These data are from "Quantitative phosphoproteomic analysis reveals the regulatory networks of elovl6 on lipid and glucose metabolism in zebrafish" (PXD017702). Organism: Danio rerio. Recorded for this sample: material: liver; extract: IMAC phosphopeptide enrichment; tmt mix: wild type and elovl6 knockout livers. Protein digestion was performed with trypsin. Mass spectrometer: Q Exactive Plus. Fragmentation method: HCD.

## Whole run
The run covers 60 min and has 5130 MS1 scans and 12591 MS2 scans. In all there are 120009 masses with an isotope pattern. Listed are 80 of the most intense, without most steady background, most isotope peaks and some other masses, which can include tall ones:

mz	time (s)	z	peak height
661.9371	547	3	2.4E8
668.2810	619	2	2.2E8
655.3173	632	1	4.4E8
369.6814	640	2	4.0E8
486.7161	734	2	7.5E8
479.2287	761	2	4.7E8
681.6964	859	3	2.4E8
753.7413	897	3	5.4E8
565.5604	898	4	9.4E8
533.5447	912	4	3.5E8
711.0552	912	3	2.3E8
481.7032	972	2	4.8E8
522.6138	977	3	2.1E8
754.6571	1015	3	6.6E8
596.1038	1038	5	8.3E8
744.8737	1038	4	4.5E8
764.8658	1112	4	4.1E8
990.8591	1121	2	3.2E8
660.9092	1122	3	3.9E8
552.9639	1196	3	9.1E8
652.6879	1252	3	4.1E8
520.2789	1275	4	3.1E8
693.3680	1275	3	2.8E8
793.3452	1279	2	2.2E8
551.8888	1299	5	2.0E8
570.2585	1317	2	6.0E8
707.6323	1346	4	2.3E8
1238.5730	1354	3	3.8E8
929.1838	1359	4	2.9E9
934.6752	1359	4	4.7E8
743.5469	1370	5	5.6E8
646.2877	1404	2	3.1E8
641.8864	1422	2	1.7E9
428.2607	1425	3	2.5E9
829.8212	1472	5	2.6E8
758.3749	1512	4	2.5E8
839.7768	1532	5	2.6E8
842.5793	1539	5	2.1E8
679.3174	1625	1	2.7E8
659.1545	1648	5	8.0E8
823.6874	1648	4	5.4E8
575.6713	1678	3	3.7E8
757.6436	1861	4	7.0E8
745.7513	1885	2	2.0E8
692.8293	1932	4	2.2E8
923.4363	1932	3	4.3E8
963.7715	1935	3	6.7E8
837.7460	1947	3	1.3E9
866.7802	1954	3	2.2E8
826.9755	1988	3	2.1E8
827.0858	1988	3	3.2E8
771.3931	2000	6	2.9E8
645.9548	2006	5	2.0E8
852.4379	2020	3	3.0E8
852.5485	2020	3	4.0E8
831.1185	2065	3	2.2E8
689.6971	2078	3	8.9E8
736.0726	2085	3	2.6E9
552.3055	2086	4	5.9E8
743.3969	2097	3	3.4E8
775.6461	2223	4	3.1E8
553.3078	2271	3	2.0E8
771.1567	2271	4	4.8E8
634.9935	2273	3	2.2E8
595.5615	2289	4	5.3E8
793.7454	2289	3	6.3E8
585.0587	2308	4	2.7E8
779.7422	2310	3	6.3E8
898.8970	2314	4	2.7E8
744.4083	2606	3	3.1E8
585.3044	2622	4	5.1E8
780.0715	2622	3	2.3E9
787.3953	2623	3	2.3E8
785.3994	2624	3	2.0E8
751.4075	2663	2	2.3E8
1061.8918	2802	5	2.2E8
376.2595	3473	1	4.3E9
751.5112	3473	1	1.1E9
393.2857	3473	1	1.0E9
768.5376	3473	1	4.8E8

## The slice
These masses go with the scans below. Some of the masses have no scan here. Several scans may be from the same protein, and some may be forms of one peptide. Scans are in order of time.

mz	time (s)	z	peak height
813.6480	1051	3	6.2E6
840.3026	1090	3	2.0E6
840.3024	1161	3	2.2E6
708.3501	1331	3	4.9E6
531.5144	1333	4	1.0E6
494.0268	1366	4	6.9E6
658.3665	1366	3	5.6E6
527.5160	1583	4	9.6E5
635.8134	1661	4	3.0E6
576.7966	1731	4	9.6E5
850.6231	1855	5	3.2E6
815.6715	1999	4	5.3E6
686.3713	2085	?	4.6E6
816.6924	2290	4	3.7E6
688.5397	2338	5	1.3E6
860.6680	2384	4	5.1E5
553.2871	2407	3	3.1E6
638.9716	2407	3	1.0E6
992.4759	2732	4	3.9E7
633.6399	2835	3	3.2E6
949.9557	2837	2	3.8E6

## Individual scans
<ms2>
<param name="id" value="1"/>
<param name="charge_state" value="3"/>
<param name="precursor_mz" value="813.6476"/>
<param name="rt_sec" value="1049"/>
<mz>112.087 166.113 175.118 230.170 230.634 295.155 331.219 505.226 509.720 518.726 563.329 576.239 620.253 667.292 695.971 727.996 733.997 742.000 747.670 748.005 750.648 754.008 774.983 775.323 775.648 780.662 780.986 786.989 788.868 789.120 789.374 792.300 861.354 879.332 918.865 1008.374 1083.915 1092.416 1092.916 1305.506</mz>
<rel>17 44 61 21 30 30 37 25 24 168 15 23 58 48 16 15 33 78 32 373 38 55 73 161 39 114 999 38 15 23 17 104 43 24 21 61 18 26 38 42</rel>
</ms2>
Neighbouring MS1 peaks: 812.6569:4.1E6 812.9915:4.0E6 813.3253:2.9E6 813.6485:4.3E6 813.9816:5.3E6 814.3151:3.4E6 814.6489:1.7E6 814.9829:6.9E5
Peaks accounted for:
- y1, 175.118
- y2, 331.219
- y2²⁺, 166.113
- y3²⁺, 230.634
- y4²⁺, 295.155
- y8²⁺, 518.726
- y9²⁺, 576.239
- b2, 505.226
- b3, 620.253
- b5, 792.300
- b6, 879.332
- b7, 1008.374
- y8-H2O²⁺, 509.720
- y11-H3PO4²⁺, 667.292
- y13-H3PO4²⁺, 775.323
- y15-H3PO4²⁺, 861.354
- y16-H3PO4²⁺, 918.865
- b10-H3PO4, 1305.506
- b17-H3PO4²⁺, 1083.915
- p-H3PO4³⁺, 780.986
- Imm-R-NH3, 112.087
- cleaved tag, 230.170
Candidate: [TMT6plex]-C[Carbamidomethyl]DDGDSELS[Phospho]DC[Carbamidomethyl]SAEEERR
P(correct): 95%
Alternatives: n/a

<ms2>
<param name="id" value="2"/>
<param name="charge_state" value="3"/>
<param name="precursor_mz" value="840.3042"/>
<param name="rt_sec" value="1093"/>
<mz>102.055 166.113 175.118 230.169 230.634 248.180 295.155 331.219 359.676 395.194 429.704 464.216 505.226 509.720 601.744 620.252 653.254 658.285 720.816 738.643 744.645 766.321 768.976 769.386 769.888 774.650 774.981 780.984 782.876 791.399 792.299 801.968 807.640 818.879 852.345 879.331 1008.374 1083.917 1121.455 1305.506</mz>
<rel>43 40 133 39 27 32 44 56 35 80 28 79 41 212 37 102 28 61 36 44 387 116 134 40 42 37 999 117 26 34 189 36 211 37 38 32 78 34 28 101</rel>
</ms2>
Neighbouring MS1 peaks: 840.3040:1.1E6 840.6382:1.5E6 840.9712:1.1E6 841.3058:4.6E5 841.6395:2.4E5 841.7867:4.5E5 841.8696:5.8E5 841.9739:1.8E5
Relative to scan 1, this peptide measures about 79.97 Da heavier. Shared peaks include scan 1's b5, b6, b7, y1, y2, y2²⁺, y3²⁺ and y4²⁺.
Peaks accounted for:
- y1, 175.118
- y2, 331.219
- y2²⁺, 166.113
- y3²⁺, 230.634
- y4²⁺, 295.155
- y5²⁺, 359.676
- y6²⁺, 395.194
- b2, 505.226
- b3, 620.252
- b5, 792.299
- b6, 879.331
- b7, 1008.374
- b8, 1121.455
- y7-H3PO4²⁺, 429.704
- y8-H3PO4²⁺, 509.720
- b10-H3PO4, 1305.506
- p-H3PO4³⁺, 807.640
- Imm-E, 102.055
- cleaved tag, 230.169
Candidate: [TMT6plex]-C[Carbamidomethyl]DDGDSELS[Phospho]DC[Carbamidomethyl]S[Phospho]AEEERR
P(correct): 99%
Alternatives: n/a

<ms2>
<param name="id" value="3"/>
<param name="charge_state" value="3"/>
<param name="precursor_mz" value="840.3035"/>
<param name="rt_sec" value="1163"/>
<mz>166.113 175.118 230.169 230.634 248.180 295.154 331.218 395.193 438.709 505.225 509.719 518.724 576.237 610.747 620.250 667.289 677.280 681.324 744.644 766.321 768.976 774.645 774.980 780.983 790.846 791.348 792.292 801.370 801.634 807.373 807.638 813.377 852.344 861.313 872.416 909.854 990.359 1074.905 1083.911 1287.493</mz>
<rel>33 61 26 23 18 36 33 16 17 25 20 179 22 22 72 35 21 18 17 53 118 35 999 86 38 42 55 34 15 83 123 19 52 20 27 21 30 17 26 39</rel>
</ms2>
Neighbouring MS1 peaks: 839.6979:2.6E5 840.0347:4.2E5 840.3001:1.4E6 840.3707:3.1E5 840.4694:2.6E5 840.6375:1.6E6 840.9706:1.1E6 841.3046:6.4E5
The same precursor as scan 2. A modification may sit on another residue here, which would move the fragments between the two sites. Shared peaks include that scan's b3, b5, y1, y2, y2²⁺, y3²⁺, y4²⁺ and y6²⁺.
Peaks accounted for:
- y1, 175.118
- y2, 331.218
- y2²⁺, 166.113
- y3²⁺, 230.634
- y4²⁺, 295.154
- y6²⁺, 395.193
- y7²⁺, 438.709
- y8²⁺, 518.724
- y9²⁺, 576.237
- b2, 505.225
- b3, 620.250
- b5, 792.292
- y8-H2O²⁺, 509.719
- y10-H3PO4²⁺, 610.747
- y11-H3PO4²⁺, 667.289
- b6-H3PO4, 861.313
- b7-H3PO4, 990.359
- p-H3PO4³⁺, 807.638
- cleaved tag, 230.169
Candidate: [TMT6plex]-C[Carbamidomethyl]DDGDS[Phospho]ELS[Phospho]DC[Carbamidomethyl]SAEEERR
P(correct): 98%
Alternatives: n/a

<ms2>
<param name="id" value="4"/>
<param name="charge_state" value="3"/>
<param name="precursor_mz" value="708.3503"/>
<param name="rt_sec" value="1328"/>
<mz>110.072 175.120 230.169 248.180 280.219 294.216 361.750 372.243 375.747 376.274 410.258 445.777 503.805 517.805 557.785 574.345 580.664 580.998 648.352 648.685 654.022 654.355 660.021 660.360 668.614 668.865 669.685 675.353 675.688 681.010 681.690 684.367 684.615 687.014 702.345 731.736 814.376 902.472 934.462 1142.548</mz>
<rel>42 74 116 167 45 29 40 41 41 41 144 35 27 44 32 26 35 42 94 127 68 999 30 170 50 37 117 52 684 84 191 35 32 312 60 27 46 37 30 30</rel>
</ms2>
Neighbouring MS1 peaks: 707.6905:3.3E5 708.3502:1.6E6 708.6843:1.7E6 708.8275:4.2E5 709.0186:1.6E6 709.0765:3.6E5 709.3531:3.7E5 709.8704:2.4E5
Peaks accounted for:
- y1, 175.120
- b1²⁺, 294.216
- b2²⁺, 375.747
- y8-CH4SO, 814.376
- y12-CH4SO, 1142.548
- b3-H3PO4²⁺, 410.258
- b4-H3PO4²⁺, 445.777
- b6-H3PO4²⁺, 517.805
- b6-H2O²⁺, 557.785
- b7-H3PO4²⁺, 574.345
- p-H3PO4³⁺, 675.688
- p-CH4SO³⁺, 687.014
- p-H2O³⁺, 702.345
- Imm-H, 110.072
- cleaved tag, 230.169
Candidate: [TMT6plex]-K[TMT6plex]YS[Phospho]AGSLTGM[Oxidation]SSHSR
P(correct): 95%
Alternatives: n/a

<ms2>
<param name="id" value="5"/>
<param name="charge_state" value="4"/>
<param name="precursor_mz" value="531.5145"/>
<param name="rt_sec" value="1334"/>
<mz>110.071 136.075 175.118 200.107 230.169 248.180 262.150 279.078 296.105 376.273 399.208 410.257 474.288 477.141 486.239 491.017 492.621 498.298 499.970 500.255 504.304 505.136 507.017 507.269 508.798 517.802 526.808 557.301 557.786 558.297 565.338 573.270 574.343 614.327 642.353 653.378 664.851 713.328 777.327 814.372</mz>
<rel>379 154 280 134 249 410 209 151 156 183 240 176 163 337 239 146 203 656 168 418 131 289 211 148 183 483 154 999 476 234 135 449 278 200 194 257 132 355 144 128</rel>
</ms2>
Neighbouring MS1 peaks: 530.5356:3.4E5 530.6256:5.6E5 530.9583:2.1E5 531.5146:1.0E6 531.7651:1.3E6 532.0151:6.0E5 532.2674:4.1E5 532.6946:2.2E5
Peaks accounted for:
- y1, 175.118
- y2, 262.150
- y3, 399.208
- y3²⁺, 200.107
- y4, 486.239
- y5, 573.270
- y7, 777.327
- y7-CH4SO, 713.328
- y8-CH4SO, 814.372
- b3-H3PO4²⁺, 410.257
- b5-H3PO4²⁺, 474.288
- b6-H3PO4²⁺, 517.802
- b6-H2O²⁺, 557.786
- b7-H3PO4²⁺, 574.343
- b7-H2O²⁺, 614.327
- b8-H2O²⁺, 664.851
- b9-H3PO4²⁺, 653.378
- p-H3PO4⁴⁺, 507.017
- Imm-H, 110.071
- Imm-Y, 136.075
- cleaved tag, 230.169
- p-H3PO4⁴⁺ M+1, 507.269
Candidate: [TMT6plex]-K[TMT6plex]YS[Phospho]AGSLTGM[Oxidation]SSHSR
P(correct): 95%
Alternatives: n/a

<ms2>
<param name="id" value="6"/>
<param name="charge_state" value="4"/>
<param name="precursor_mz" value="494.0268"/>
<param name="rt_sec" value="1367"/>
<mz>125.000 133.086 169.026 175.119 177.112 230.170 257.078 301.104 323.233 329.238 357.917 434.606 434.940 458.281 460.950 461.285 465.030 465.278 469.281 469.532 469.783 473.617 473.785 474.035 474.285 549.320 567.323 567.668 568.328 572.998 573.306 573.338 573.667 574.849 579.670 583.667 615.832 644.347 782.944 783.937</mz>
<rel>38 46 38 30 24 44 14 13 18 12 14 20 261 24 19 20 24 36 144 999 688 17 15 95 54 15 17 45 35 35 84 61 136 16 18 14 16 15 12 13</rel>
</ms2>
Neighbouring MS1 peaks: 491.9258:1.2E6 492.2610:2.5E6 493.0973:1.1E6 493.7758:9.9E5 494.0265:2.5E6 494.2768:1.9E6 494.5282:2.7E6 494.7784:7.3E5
Peaks accounted for:
- y1, 175.119
- y3²⁺, 323.233
- b1, 329.238
- b2, 458.281
- b3, 573.306
- b4, 644.347
- b7-H3PO4²⁺, 615.832
- p-H3PO4⁴⁺, 469.532
- cleaved tag, 230.170
- p-H3PO4⁴⁺ M+1, 469.783
Candidate: [TMT6plex]-VEDAC[Carbamidomethyl]K[TMT6plex]S[Phospho]LK[TMT6plex]R
P(correct): 99%
Alternatives: n/a

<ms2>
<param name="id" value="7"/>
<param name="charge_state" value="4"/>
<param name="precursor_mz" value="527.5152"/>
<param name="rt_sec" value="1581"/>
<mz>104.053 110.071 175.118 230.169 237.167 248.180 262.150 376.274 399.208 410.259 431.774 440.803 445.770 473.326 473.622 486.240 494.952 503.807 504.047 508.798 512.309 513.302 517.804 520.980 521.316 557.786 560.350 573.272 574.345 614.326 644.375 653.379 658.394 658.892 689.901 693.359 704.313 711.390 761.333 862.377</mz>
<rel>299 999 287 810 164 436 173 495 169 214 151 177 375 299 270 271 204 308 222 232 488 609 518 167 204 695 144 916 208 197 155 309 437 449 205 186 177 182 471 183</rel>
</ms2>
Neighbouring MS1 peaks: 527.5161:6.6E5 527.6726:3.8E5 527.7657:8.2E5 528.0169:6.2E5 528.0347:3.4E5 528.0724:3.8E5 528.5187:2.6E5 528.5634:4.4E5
Relative to scan 5, this peptide measures about 16.00 Da lighter. Shared peaks include that scan's y1, y2, y3, y4 and y5. Moved by the same mass: scan 5's y7 to 761.333.
Peaks accounted for:
- y1, 175.118
- y2, 262.150
- y3, 399.208
- y4, 486.240
- y5, 573.272
- y6, 704.313
- y7, 761.333
- y8, 862.377
- b3-H3PO4²⁺, 410.259
- b6-H3PO4²⁺, 517.804
- b6-H2O²⁺, 557.786
- b7-H3PO4²⁺, 574.345
- b7-H2O²⁺, 614.326
- b9-H3PO4²⁺, 653.379
- b9-H2O²⁺, 693.359
- Imm-M, 104.053
- Imm-H, 110.071
- cleaved tag, 230.169
Candidate: [TMT6plex]-K[TMT6plex]YS[Phospho]AGSLTGMSSHSR
P(correct): 90%
Alternatives: [TMT6plex]-K[TMT6plex]YSAGS[Phospho]LTGMSSHSR - 5%

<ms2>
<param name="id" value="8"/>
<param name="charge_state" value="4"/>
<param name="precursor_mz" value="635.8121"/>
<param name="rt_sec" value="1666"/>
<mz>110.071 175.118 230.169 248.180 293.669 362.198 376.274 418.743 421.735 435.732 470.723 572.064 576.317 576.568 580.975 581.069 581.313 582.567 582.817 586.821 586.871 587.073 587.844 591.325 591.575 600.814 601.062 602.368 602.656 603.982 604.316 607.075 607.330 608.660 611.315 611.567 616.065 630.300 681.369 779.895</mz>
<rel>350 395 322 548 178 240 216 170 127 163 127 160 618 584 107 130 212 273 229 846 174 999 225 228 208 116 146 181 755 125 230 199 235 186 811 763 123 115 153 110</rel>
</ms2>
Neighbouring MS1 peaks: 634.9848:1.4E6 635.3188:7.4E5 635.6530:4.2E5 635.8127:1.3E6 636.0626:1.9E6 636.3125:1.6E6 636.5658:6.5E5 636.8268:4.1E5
Peaks accounted for:
- y1, 175.118
- y10²⁺, 630.300
- y10-H3PO4²⁺, 581.313
- y12-H3PO4²⁺, 681.369
- b3-H3PO4²⁺, 293.669
- b4-H3PO4²⁺, 362.198
- b5-H3PO4²⁺, 435.732
- p-H3PO4⁴⁺, 611.315
- Imm-H, 110.071
- cleaved tag, 230.169
- p-H3PO4⁴⁺ M+1, 611.567
Candidate: [TMT6plex]-RMS[Phospho]HFLTVPANRPES[Phospho]PRR
P(correct): 90%
Alternatives: n/a

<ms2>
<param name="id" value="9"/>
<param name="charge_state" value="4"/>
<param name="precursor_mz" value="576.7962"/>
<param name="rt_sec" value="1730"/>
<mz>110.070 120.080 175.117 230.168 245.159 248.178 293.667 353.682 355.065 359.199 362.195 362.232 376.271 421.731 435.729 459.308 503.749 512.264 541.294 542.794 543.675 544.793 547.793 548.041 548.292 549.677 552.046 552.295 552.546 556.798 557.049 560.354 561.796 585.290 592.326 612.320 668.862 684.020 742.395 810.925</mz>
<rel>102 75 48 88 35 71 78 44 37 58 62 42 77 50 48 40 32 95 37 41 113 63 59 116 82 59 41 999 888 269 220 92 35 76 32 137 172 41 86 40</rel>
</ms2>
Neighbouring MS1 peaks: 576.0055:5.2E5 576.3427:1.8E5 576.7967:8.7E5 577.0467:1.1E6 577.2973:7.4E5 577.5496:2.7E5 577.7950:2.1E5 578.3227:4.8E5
Peaks accounted for:
- y1, 175.117
- y3, 359.199
- y5, 585.290
- y9²⁺, 512.264
- y10²⁺, 561.796
- y11²⁺, 612.320
- y12²⁺, 668.862
- y13²⁺, 742.395
- y14²⁺, 810.925
- y9-NH3²⁺, 503.749
- b3-H3PO4²⁺, 293.667
- b4-H3PO4²⁺, 362.195
- b5-H3PO4²⁺, 435.729
- b7-H3PO4²⁺, 542.794
- b8-H3PO4²⁺, 592.326
- p-H3PO4⁴⁺, 552.295
- Imm-H, 110.070
- Imm-F, 120.080
- cleaved tag, 230.168
- p-H3PO4⁴⁺ M+1, 552.546
Candidate: [TMT6plex]-RMS[Phospho]HFLTVPANRPESPR
P(correct): 99%
Alternatives: n/a

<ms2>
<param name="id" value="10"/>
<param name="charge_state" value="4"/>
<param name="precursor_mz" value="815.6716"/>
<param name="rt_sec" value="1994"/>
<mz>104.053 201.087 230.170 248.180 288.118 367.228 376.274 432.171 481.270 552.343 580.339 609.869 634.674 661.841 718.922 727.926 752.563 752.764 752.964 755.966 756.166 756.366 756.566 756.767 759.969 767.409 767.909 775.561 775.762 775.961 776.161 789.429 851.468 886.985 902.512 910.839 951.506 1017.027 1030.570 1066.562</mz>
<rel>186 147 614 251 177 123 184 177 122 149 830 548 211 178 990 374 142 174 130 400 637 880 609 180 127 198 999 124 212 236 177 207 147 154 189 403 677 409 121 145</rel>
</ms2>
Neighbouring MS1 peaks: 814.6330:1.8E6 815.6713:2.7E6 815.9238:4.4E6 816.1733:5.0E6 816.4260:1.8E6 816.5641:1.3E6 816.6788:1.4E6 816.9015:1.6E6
Peaks accounted for:
- b1, 367.228
- b3, 481.270
- b4, 580.339
- b8²⁺, 609.869
- b12²⁺, 851.468
- b13²⁺, 886.985
- b14²⁺, 951.506
- b14³⁺, 634.674
- b15²⁺, 1017.027
- b16²⁺, 1066.562
- b19³⁺, 910.839
- y2-H2O, 201.087
- y3-H3PO4, 288.118
- y5-H3PO4, 432.171
- y6-H3PO4, 789.429
- y7-H3PO4, 902.512
- y8-H3PO4, 1030.570
- a4, 552.343
- Imm-M, 104.053
- cleaved tag, 230.170
Candidate: [TMT6plex]-HGGVPPSK[TMT6plex]PQEEAEMVQLK[TMT6plex]GSS[Phospho]EA
P(correct): 75%
Alternatives: [TMT6plex]-HGGVPPSK[TMT6plex]PQEEAEMVQLK[TMT6plex]GS[Phospho]SEA - 20%

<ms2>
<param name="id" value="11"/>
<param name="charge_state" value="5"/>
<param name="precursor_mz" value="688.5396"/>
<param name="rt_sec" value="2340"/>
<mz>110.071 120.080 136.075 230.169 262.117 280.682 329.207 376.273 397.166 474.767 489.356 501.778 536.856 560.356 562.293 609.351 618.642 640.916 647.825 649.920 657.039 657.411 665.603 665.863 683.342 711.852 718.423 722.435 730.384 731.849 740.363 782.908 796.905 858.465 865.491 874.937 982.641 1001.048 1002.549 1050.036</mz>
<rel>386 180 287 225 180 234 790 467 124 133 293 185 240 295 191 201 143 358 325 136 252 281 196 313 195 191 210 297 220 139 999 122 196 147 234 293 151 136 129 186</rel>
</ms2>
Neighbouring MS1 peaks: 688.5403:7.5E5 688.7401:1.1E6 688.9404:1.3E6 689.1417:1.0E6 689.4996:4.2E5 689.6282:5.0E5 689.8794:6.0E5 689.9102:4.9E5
Peaks accounted for:
- y1, 376.273
- y2, 489.356
- y4, 718.423
- y5, 865.491
- y6, 1002.549
- y6²⁺, 501.778
- y9²⁺, 665.863
- y10²⁺, 730.384
- b6, 858.465
- b8²⁺, 562.293
- b10²⁺, 647.825
- b11²⁺, 683.342
- b12²⁺, 711.852
- b13²⁺, 740.363
- b14²⁺, 796.905
- y13-H3PO4²⁺, 874.937
- b13-NH3²⁺, 731.849
- int(FN), 262.117
- Imm-H, 110.071
- Imm-F, 120.080
- Imm-Y, 136.075
- cleaved tag, 230.169
Candidate: [TMT6plex]-QLAMGQHQGNAGGLGS[Phospho]YETVQHFNDIK[TMT6plex]
P(correct): 80%
Alternatives: [TMT6plex]-QLAMGQHQGNAGGLGSY[Phospho]ETVQHFNDIK[TMT6plex] - 10%; [TMT6plex]-QLAMGQHQGNAGGLGSYET[Phospho]VQHFNDIK[TMT6plex] - 5%

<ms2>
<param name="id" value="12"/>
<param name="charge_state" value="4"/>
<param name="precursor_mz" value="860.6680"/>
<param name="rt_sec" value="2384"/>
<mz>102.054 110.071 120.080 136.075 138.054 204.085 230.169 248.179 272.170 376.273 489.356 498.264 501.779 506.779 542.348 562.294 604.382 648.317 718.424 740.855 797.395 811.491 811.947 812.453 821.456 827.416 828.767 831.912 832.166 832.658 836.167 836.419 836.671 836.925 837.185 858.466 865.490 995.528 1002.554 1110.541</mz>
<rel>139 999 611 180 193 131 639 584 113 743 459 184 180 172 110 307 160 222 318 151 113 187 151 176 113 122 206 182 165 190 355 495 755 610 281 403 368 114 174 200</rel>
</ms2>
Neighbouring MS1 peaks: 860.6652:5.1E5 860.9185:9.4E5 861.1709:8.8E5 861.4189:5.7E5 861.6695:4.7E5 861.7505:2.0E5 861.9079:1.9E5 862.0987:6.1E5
Peaks accounted for:
- y1, 376.273
- y2, 489.356
- y3, 604.382
- y4, 718.424
- y5, 865.490
- y6, 1002.554
- y6²⁺, 501.779
- b3, 542.348
- b6, 858.466
- b7, 995.528
- b7²⁺, 498.264
- b8²⁺, 562.294
- b10²⁺, 648.317
- b13²⁺, 740.855
- b14²⁺, 797.395
- p-H3PO4⁴⁺, 836.167
- Imm-E, 102.054
- Imm-H, 110.071
- Imm-F, 120.080
- Imm-Y, 136.075
- cleaved tag, 230.169
- p-H3PO4⁴⁺ M+1, 836.419
- p-H3PO4⁴⁺ M+2, 836.671
- p-H3PO4⁴⁺ M+3, 836.925
Candidate: [TMT6plex]-QLAMGQHQGN[Deamidated]AGGLGS[Phospho]YETVQHFNDIK[TMT6plex]
P(correct): 85%
Alternatives: something else - 15%

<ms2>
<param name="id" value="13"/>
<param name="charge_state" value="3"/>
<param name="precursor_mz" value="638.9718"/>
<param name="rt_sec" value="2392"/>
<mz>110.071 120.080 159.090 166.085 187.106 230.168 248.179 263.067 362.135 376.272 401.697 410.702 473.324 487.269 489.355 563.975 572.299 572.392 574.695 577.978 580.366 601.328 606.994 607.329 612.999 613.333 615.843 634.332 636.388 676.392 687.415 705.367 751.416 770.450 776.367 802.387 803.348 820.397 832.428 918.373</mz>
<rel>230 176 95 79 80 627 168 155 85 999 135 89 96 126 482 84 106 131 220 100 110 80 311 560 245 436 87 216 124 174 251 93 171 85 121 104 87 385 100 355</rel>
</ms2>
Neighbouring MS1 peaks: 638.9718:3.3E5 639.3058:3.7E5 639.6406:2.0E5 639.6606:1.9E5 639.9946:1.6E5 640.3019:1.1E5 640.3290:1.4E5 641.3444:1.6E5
Peaks accounted for:
- y1, 376.272
- y2, 489.355
- y3, 636.388
- y4, 751.416
- b5, 803.348
- b6, 918.373
- y3-CH4SO, 572.392
- y4-CH4SO, 687.415
- b3-H3PO4, 487.269
- b4-H3PO4, 634.332
- b5-H3PO4, 705.367
- b6-H3PO4, 820.397
- int(DVM[Oxidation]), 362.135
- Imm-F, 120.080
- cleaved tag, 230.168
Candidate: [TMT6plex]-STS[Phospho]FADVM[Oxidation]DM[Oxidation]LK[TMT6plex]
P(correct): 55%
Alternatives: [TMT6plex]-ST[Phospho]SFADVM[Oxidation]DM[Oxidation]LK[TMT6plex] - 25%; [TMT6plex]-S[Phospho]TSFADVM[Oxidation]DM[Oxidation]LK[TMT6plex] - 20%

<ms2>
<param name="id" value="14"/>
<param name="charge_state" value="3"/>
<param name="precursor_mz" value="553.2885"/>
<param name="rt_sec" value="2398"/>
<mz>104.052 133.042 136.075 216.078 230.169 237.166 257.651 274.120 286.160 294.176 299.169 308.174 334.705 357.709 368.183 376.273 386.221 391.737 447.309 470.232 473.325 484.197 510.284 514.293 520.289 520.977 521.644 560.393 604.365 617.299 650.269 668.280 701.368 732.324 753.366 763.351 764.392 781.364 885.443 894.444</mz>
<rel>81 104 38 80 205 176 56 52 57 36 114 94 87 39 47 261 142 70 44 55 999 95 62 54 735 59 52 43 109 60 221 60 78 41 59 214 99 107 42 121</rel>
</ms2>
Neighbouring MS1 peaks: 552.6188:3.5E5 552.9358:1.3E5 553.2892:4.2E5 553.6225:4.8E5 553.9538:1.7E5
Peaks accounted for:
- y1, 376.273
- y2, 473.325
- y2²⁺, 237.166
- y3, 604.365
- y4, 764.392
- b2, 484.197
- b4, 668.280
- b5, 781.364
- b6, 894.444
- b2-H3PO4, 386.221
- b4-H2O, 650.269
- b5-H2O, 763.351
- a5, 753.366
- int(IC[Carbamidomethyl]), 274.120
- Imm-M, 104.052
- Imm-C(cam), 133.042
- cleaved tag, 230.169
Candidate: [TMT6plex]-SS[Phospho]PSIIC[Carbamidomethyl]MPK[TMT6plex]
P(correct): 80%
Alternatives: [TMT6plex]-S[Phospho]SPSIIC[Carbamidomethyl]MPK[TMT6plex] - 15%

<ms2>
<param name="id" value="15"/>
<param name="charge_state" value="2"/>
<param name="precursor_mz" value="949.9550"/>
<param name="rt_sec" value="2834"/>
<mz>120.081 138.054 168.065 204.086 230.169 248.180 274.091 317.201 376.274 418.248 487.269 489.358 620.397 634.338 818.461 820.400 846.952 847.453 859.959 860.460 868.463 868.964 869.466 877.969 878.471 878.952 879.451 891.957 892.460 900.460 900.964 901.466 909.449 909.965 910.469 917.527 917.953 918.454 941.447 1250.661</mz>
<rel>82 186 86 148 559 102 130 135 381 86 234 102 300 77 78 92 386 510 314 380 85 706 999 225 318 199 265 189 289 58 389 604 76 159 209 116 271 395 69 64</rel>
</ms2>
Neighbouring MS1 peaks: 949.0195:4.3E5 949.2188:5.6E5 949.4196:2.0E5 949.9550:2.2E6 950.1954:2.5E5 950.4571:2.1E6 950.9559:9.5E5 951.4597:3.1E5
Peaks accounted for:
- y1, 376.274
- y2, 489.358
- y3, 620.397
- b1, 317.201
- b2, 418.248
- y5-CH4SO, 818.461
- y6-CH4SO, 917.527
- y9-CH4SO, 1250.661
- b3-H3PO4, 487.269
- b4-H3PO4, 634.338
- b6-H3PO4, 820.400
- p-H3PO4²⁺, 900.964
- p-CH4SO²⁺, 917.953
- p-NH3²⁺, 941.447
- Imm-F, 120.081
- cleaved tag, 230.169
- p-H3PO4²⁺ M+1, 901.466
- p-CH4SO²⁺ M+1, 918.454
Candidate: [TMT6plex]-STS[Phospho]FADVM[Oxidation]DMLK[TMT6plex]
P(correct): 98%
Alternatives: n/a

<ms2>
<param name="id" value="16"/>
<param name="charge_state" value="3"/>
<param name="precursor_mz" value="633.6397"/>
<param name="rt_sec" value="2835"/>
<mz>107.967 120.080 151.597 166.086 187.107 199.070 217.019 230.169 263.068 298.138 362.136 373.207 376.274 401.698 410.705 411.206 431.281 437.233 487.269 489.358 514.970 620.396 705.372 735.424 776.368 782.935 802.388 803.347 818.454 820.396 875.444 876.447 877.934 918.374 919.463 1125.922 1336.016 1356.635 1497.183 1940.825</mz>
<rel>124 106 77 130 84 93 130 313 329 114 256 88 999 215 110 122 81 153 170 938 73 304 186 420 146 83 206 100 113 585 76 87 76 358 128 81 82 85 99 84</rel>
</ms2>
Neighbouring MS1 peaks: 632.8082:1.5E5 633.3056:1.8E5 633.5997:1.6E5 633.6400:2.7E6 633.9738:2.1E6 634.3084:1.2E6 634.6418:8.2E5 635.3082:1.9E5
Peaks accounted for:
- y1, 376.274
- y2, 489.358
- y3, 620.396
- y4, 735.424
- b5, 803.347
- b6, 918.374
- y5-CH4SO, 818.454
- b3-H3PO4, 487.269
- b5-H3PO4, 705.372
- b6-H3PO4, 820.396
- b7-H3PO4, 919.463
- int(M[Oxidation]D), 263.068
- int(DVM[Oxidation]), 362.136
- Imm-F, 120.080
- cleaved tag, 230.169
Candidate: [TMT6plex]-STS[Phospho]FADVM[Oxidation]DMLK[TMT6plex]
P(correct): 40%
Alternatives: [TMT6plex]-S[Phospho]TSFADVM[Oxidation]DMLK[TMT6plex] - 35%; [TMT6plex]-ST[Phospho]SFADVM[Oxidation]DMLK[TMT6plex] - 20%

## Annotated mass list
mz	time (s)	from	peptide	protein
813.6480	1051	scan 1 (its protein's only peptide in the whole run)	[TMT6plex]-C[Carbamidomethyl]DDGDSELS[Phospho]DC[Carbamidomethyl]SAEEERR	ppp4r1 (rests on one peptide)
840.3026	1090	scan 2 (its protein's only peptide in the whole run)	[TMT6plex]-C[Carbamidomethyl]DDGDSELS[Phospho]DC[Carbamidomethyl]S[Phospho]AEEERR	ppp4r1 (rests on one peptide)
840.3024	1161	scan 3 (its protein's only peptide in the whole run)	[TMT6plex]-C[Carbamidomethyl]DDGDS[Phospho]ELS[Phospho]DC[Carbamidomethyl]SAEEERR	ppp4r1 (rests on one peptide)
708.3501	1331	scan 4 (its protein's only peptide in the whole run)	[TMT6plex]-K[TMT6plex]YS[Phospho]AGSLTGM[Oxidation]SSHSR	phldb2b (rests on one peptide)
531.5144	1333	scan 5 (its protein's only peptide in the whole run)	[TMT6plex]-K[TMT6plex]YS[Phospho]AGSLTGM[Oxidation]SSHSR	phldb2b (rests on one peptide)
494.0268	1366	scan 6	[TMT6plex]-VEDAC[Carbamidomethyl]K[TMT6plex]S[Phospho]LK[TMT6plex]R	slc2a2
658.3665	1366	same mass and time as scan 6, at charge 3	[TMT6plex]-VEDAC[Carbamidomethyl]K[TMT6plex]S[Phospho]LK[TMT6plex]R	slc2a2
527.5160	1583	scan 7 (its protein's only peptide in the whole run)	[TMT6plex]-K[TMT6plex]YS[Phospho]AGSLTGMSSHSR (site uncertain)	phldb2b (rests on one peptide)
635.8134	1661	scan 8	[TMT6plex]-RMS[Phospho]HFLTVPANRPES[Phospho]PRR	slc9a1b
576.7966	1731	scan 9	[TMT6plex]-RMS[Phospho]HFLTVPANRPESPR	slc9a1b
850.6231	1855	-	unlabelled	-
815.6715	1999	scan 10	[TMT6plex]-HGGVPPSK[TMT6plex]PQEEAEMVQLK[TMT6plex]GSS[Phospho]EA (site uncertain)	slc2a2
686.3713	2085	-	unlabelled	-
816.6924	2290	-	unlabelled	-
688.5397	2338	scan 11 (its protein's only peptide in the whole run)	[TMT6plex]-QLAMGQHQGNAGGLGS[Phospho]YETVQHFNDIK[TMT6plex] (site uncertain)	lman1 (rests on one peptide)
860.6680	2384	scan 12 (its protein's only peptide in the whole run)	[TMT6plex]-QLAMGQHQGN[Deamidated]AGGLGS[Phospho]YETVQHFNDIK[TMT6plex]	lman1 (rests on one peptide)
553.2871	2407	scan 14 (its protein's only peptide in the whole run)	[TMT6plex]-SS[Phospho]PSIIC[Carbamidomethyl]MPK[TMT6plex] (site uncertain)	cnot2 (rests on one peptide)
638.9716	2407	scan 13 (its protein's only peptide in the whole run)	[TMT6plex]-STS[Phospho]FADVM[Oxidation]DM[Oxidation]LK[TMT6plex] (site uncertain)	mtfr1l (rests on one peptide)
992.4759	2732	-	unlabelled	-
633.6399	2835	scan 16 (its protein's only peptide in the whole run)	[TMT6plex]-STS[Phospho]FADVM[Oxidation]DMLK[TMT6plex] (site uncertain)	mtfr1l (rests on one peptide)
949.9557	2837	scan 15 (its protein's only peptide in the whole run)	[TMT6plex]-STS[Phospho]FADVM[Oxidation]DMLK[TMT6plex]	mtfr1l (rests on one peptide)

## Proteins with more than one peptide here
- Scans 6 and 10: 2 peptides of Glucose transporter 2 (slc2a2, Q102R8). These scans cover residues 231-240 and 481-504 of its 504 residues.
- Scans 8 and 9: 2 peptides of Sodium/hydrogen exchanger (slc9a1b, A9XP99). These scans cover residues 609-626 of its 653 residues.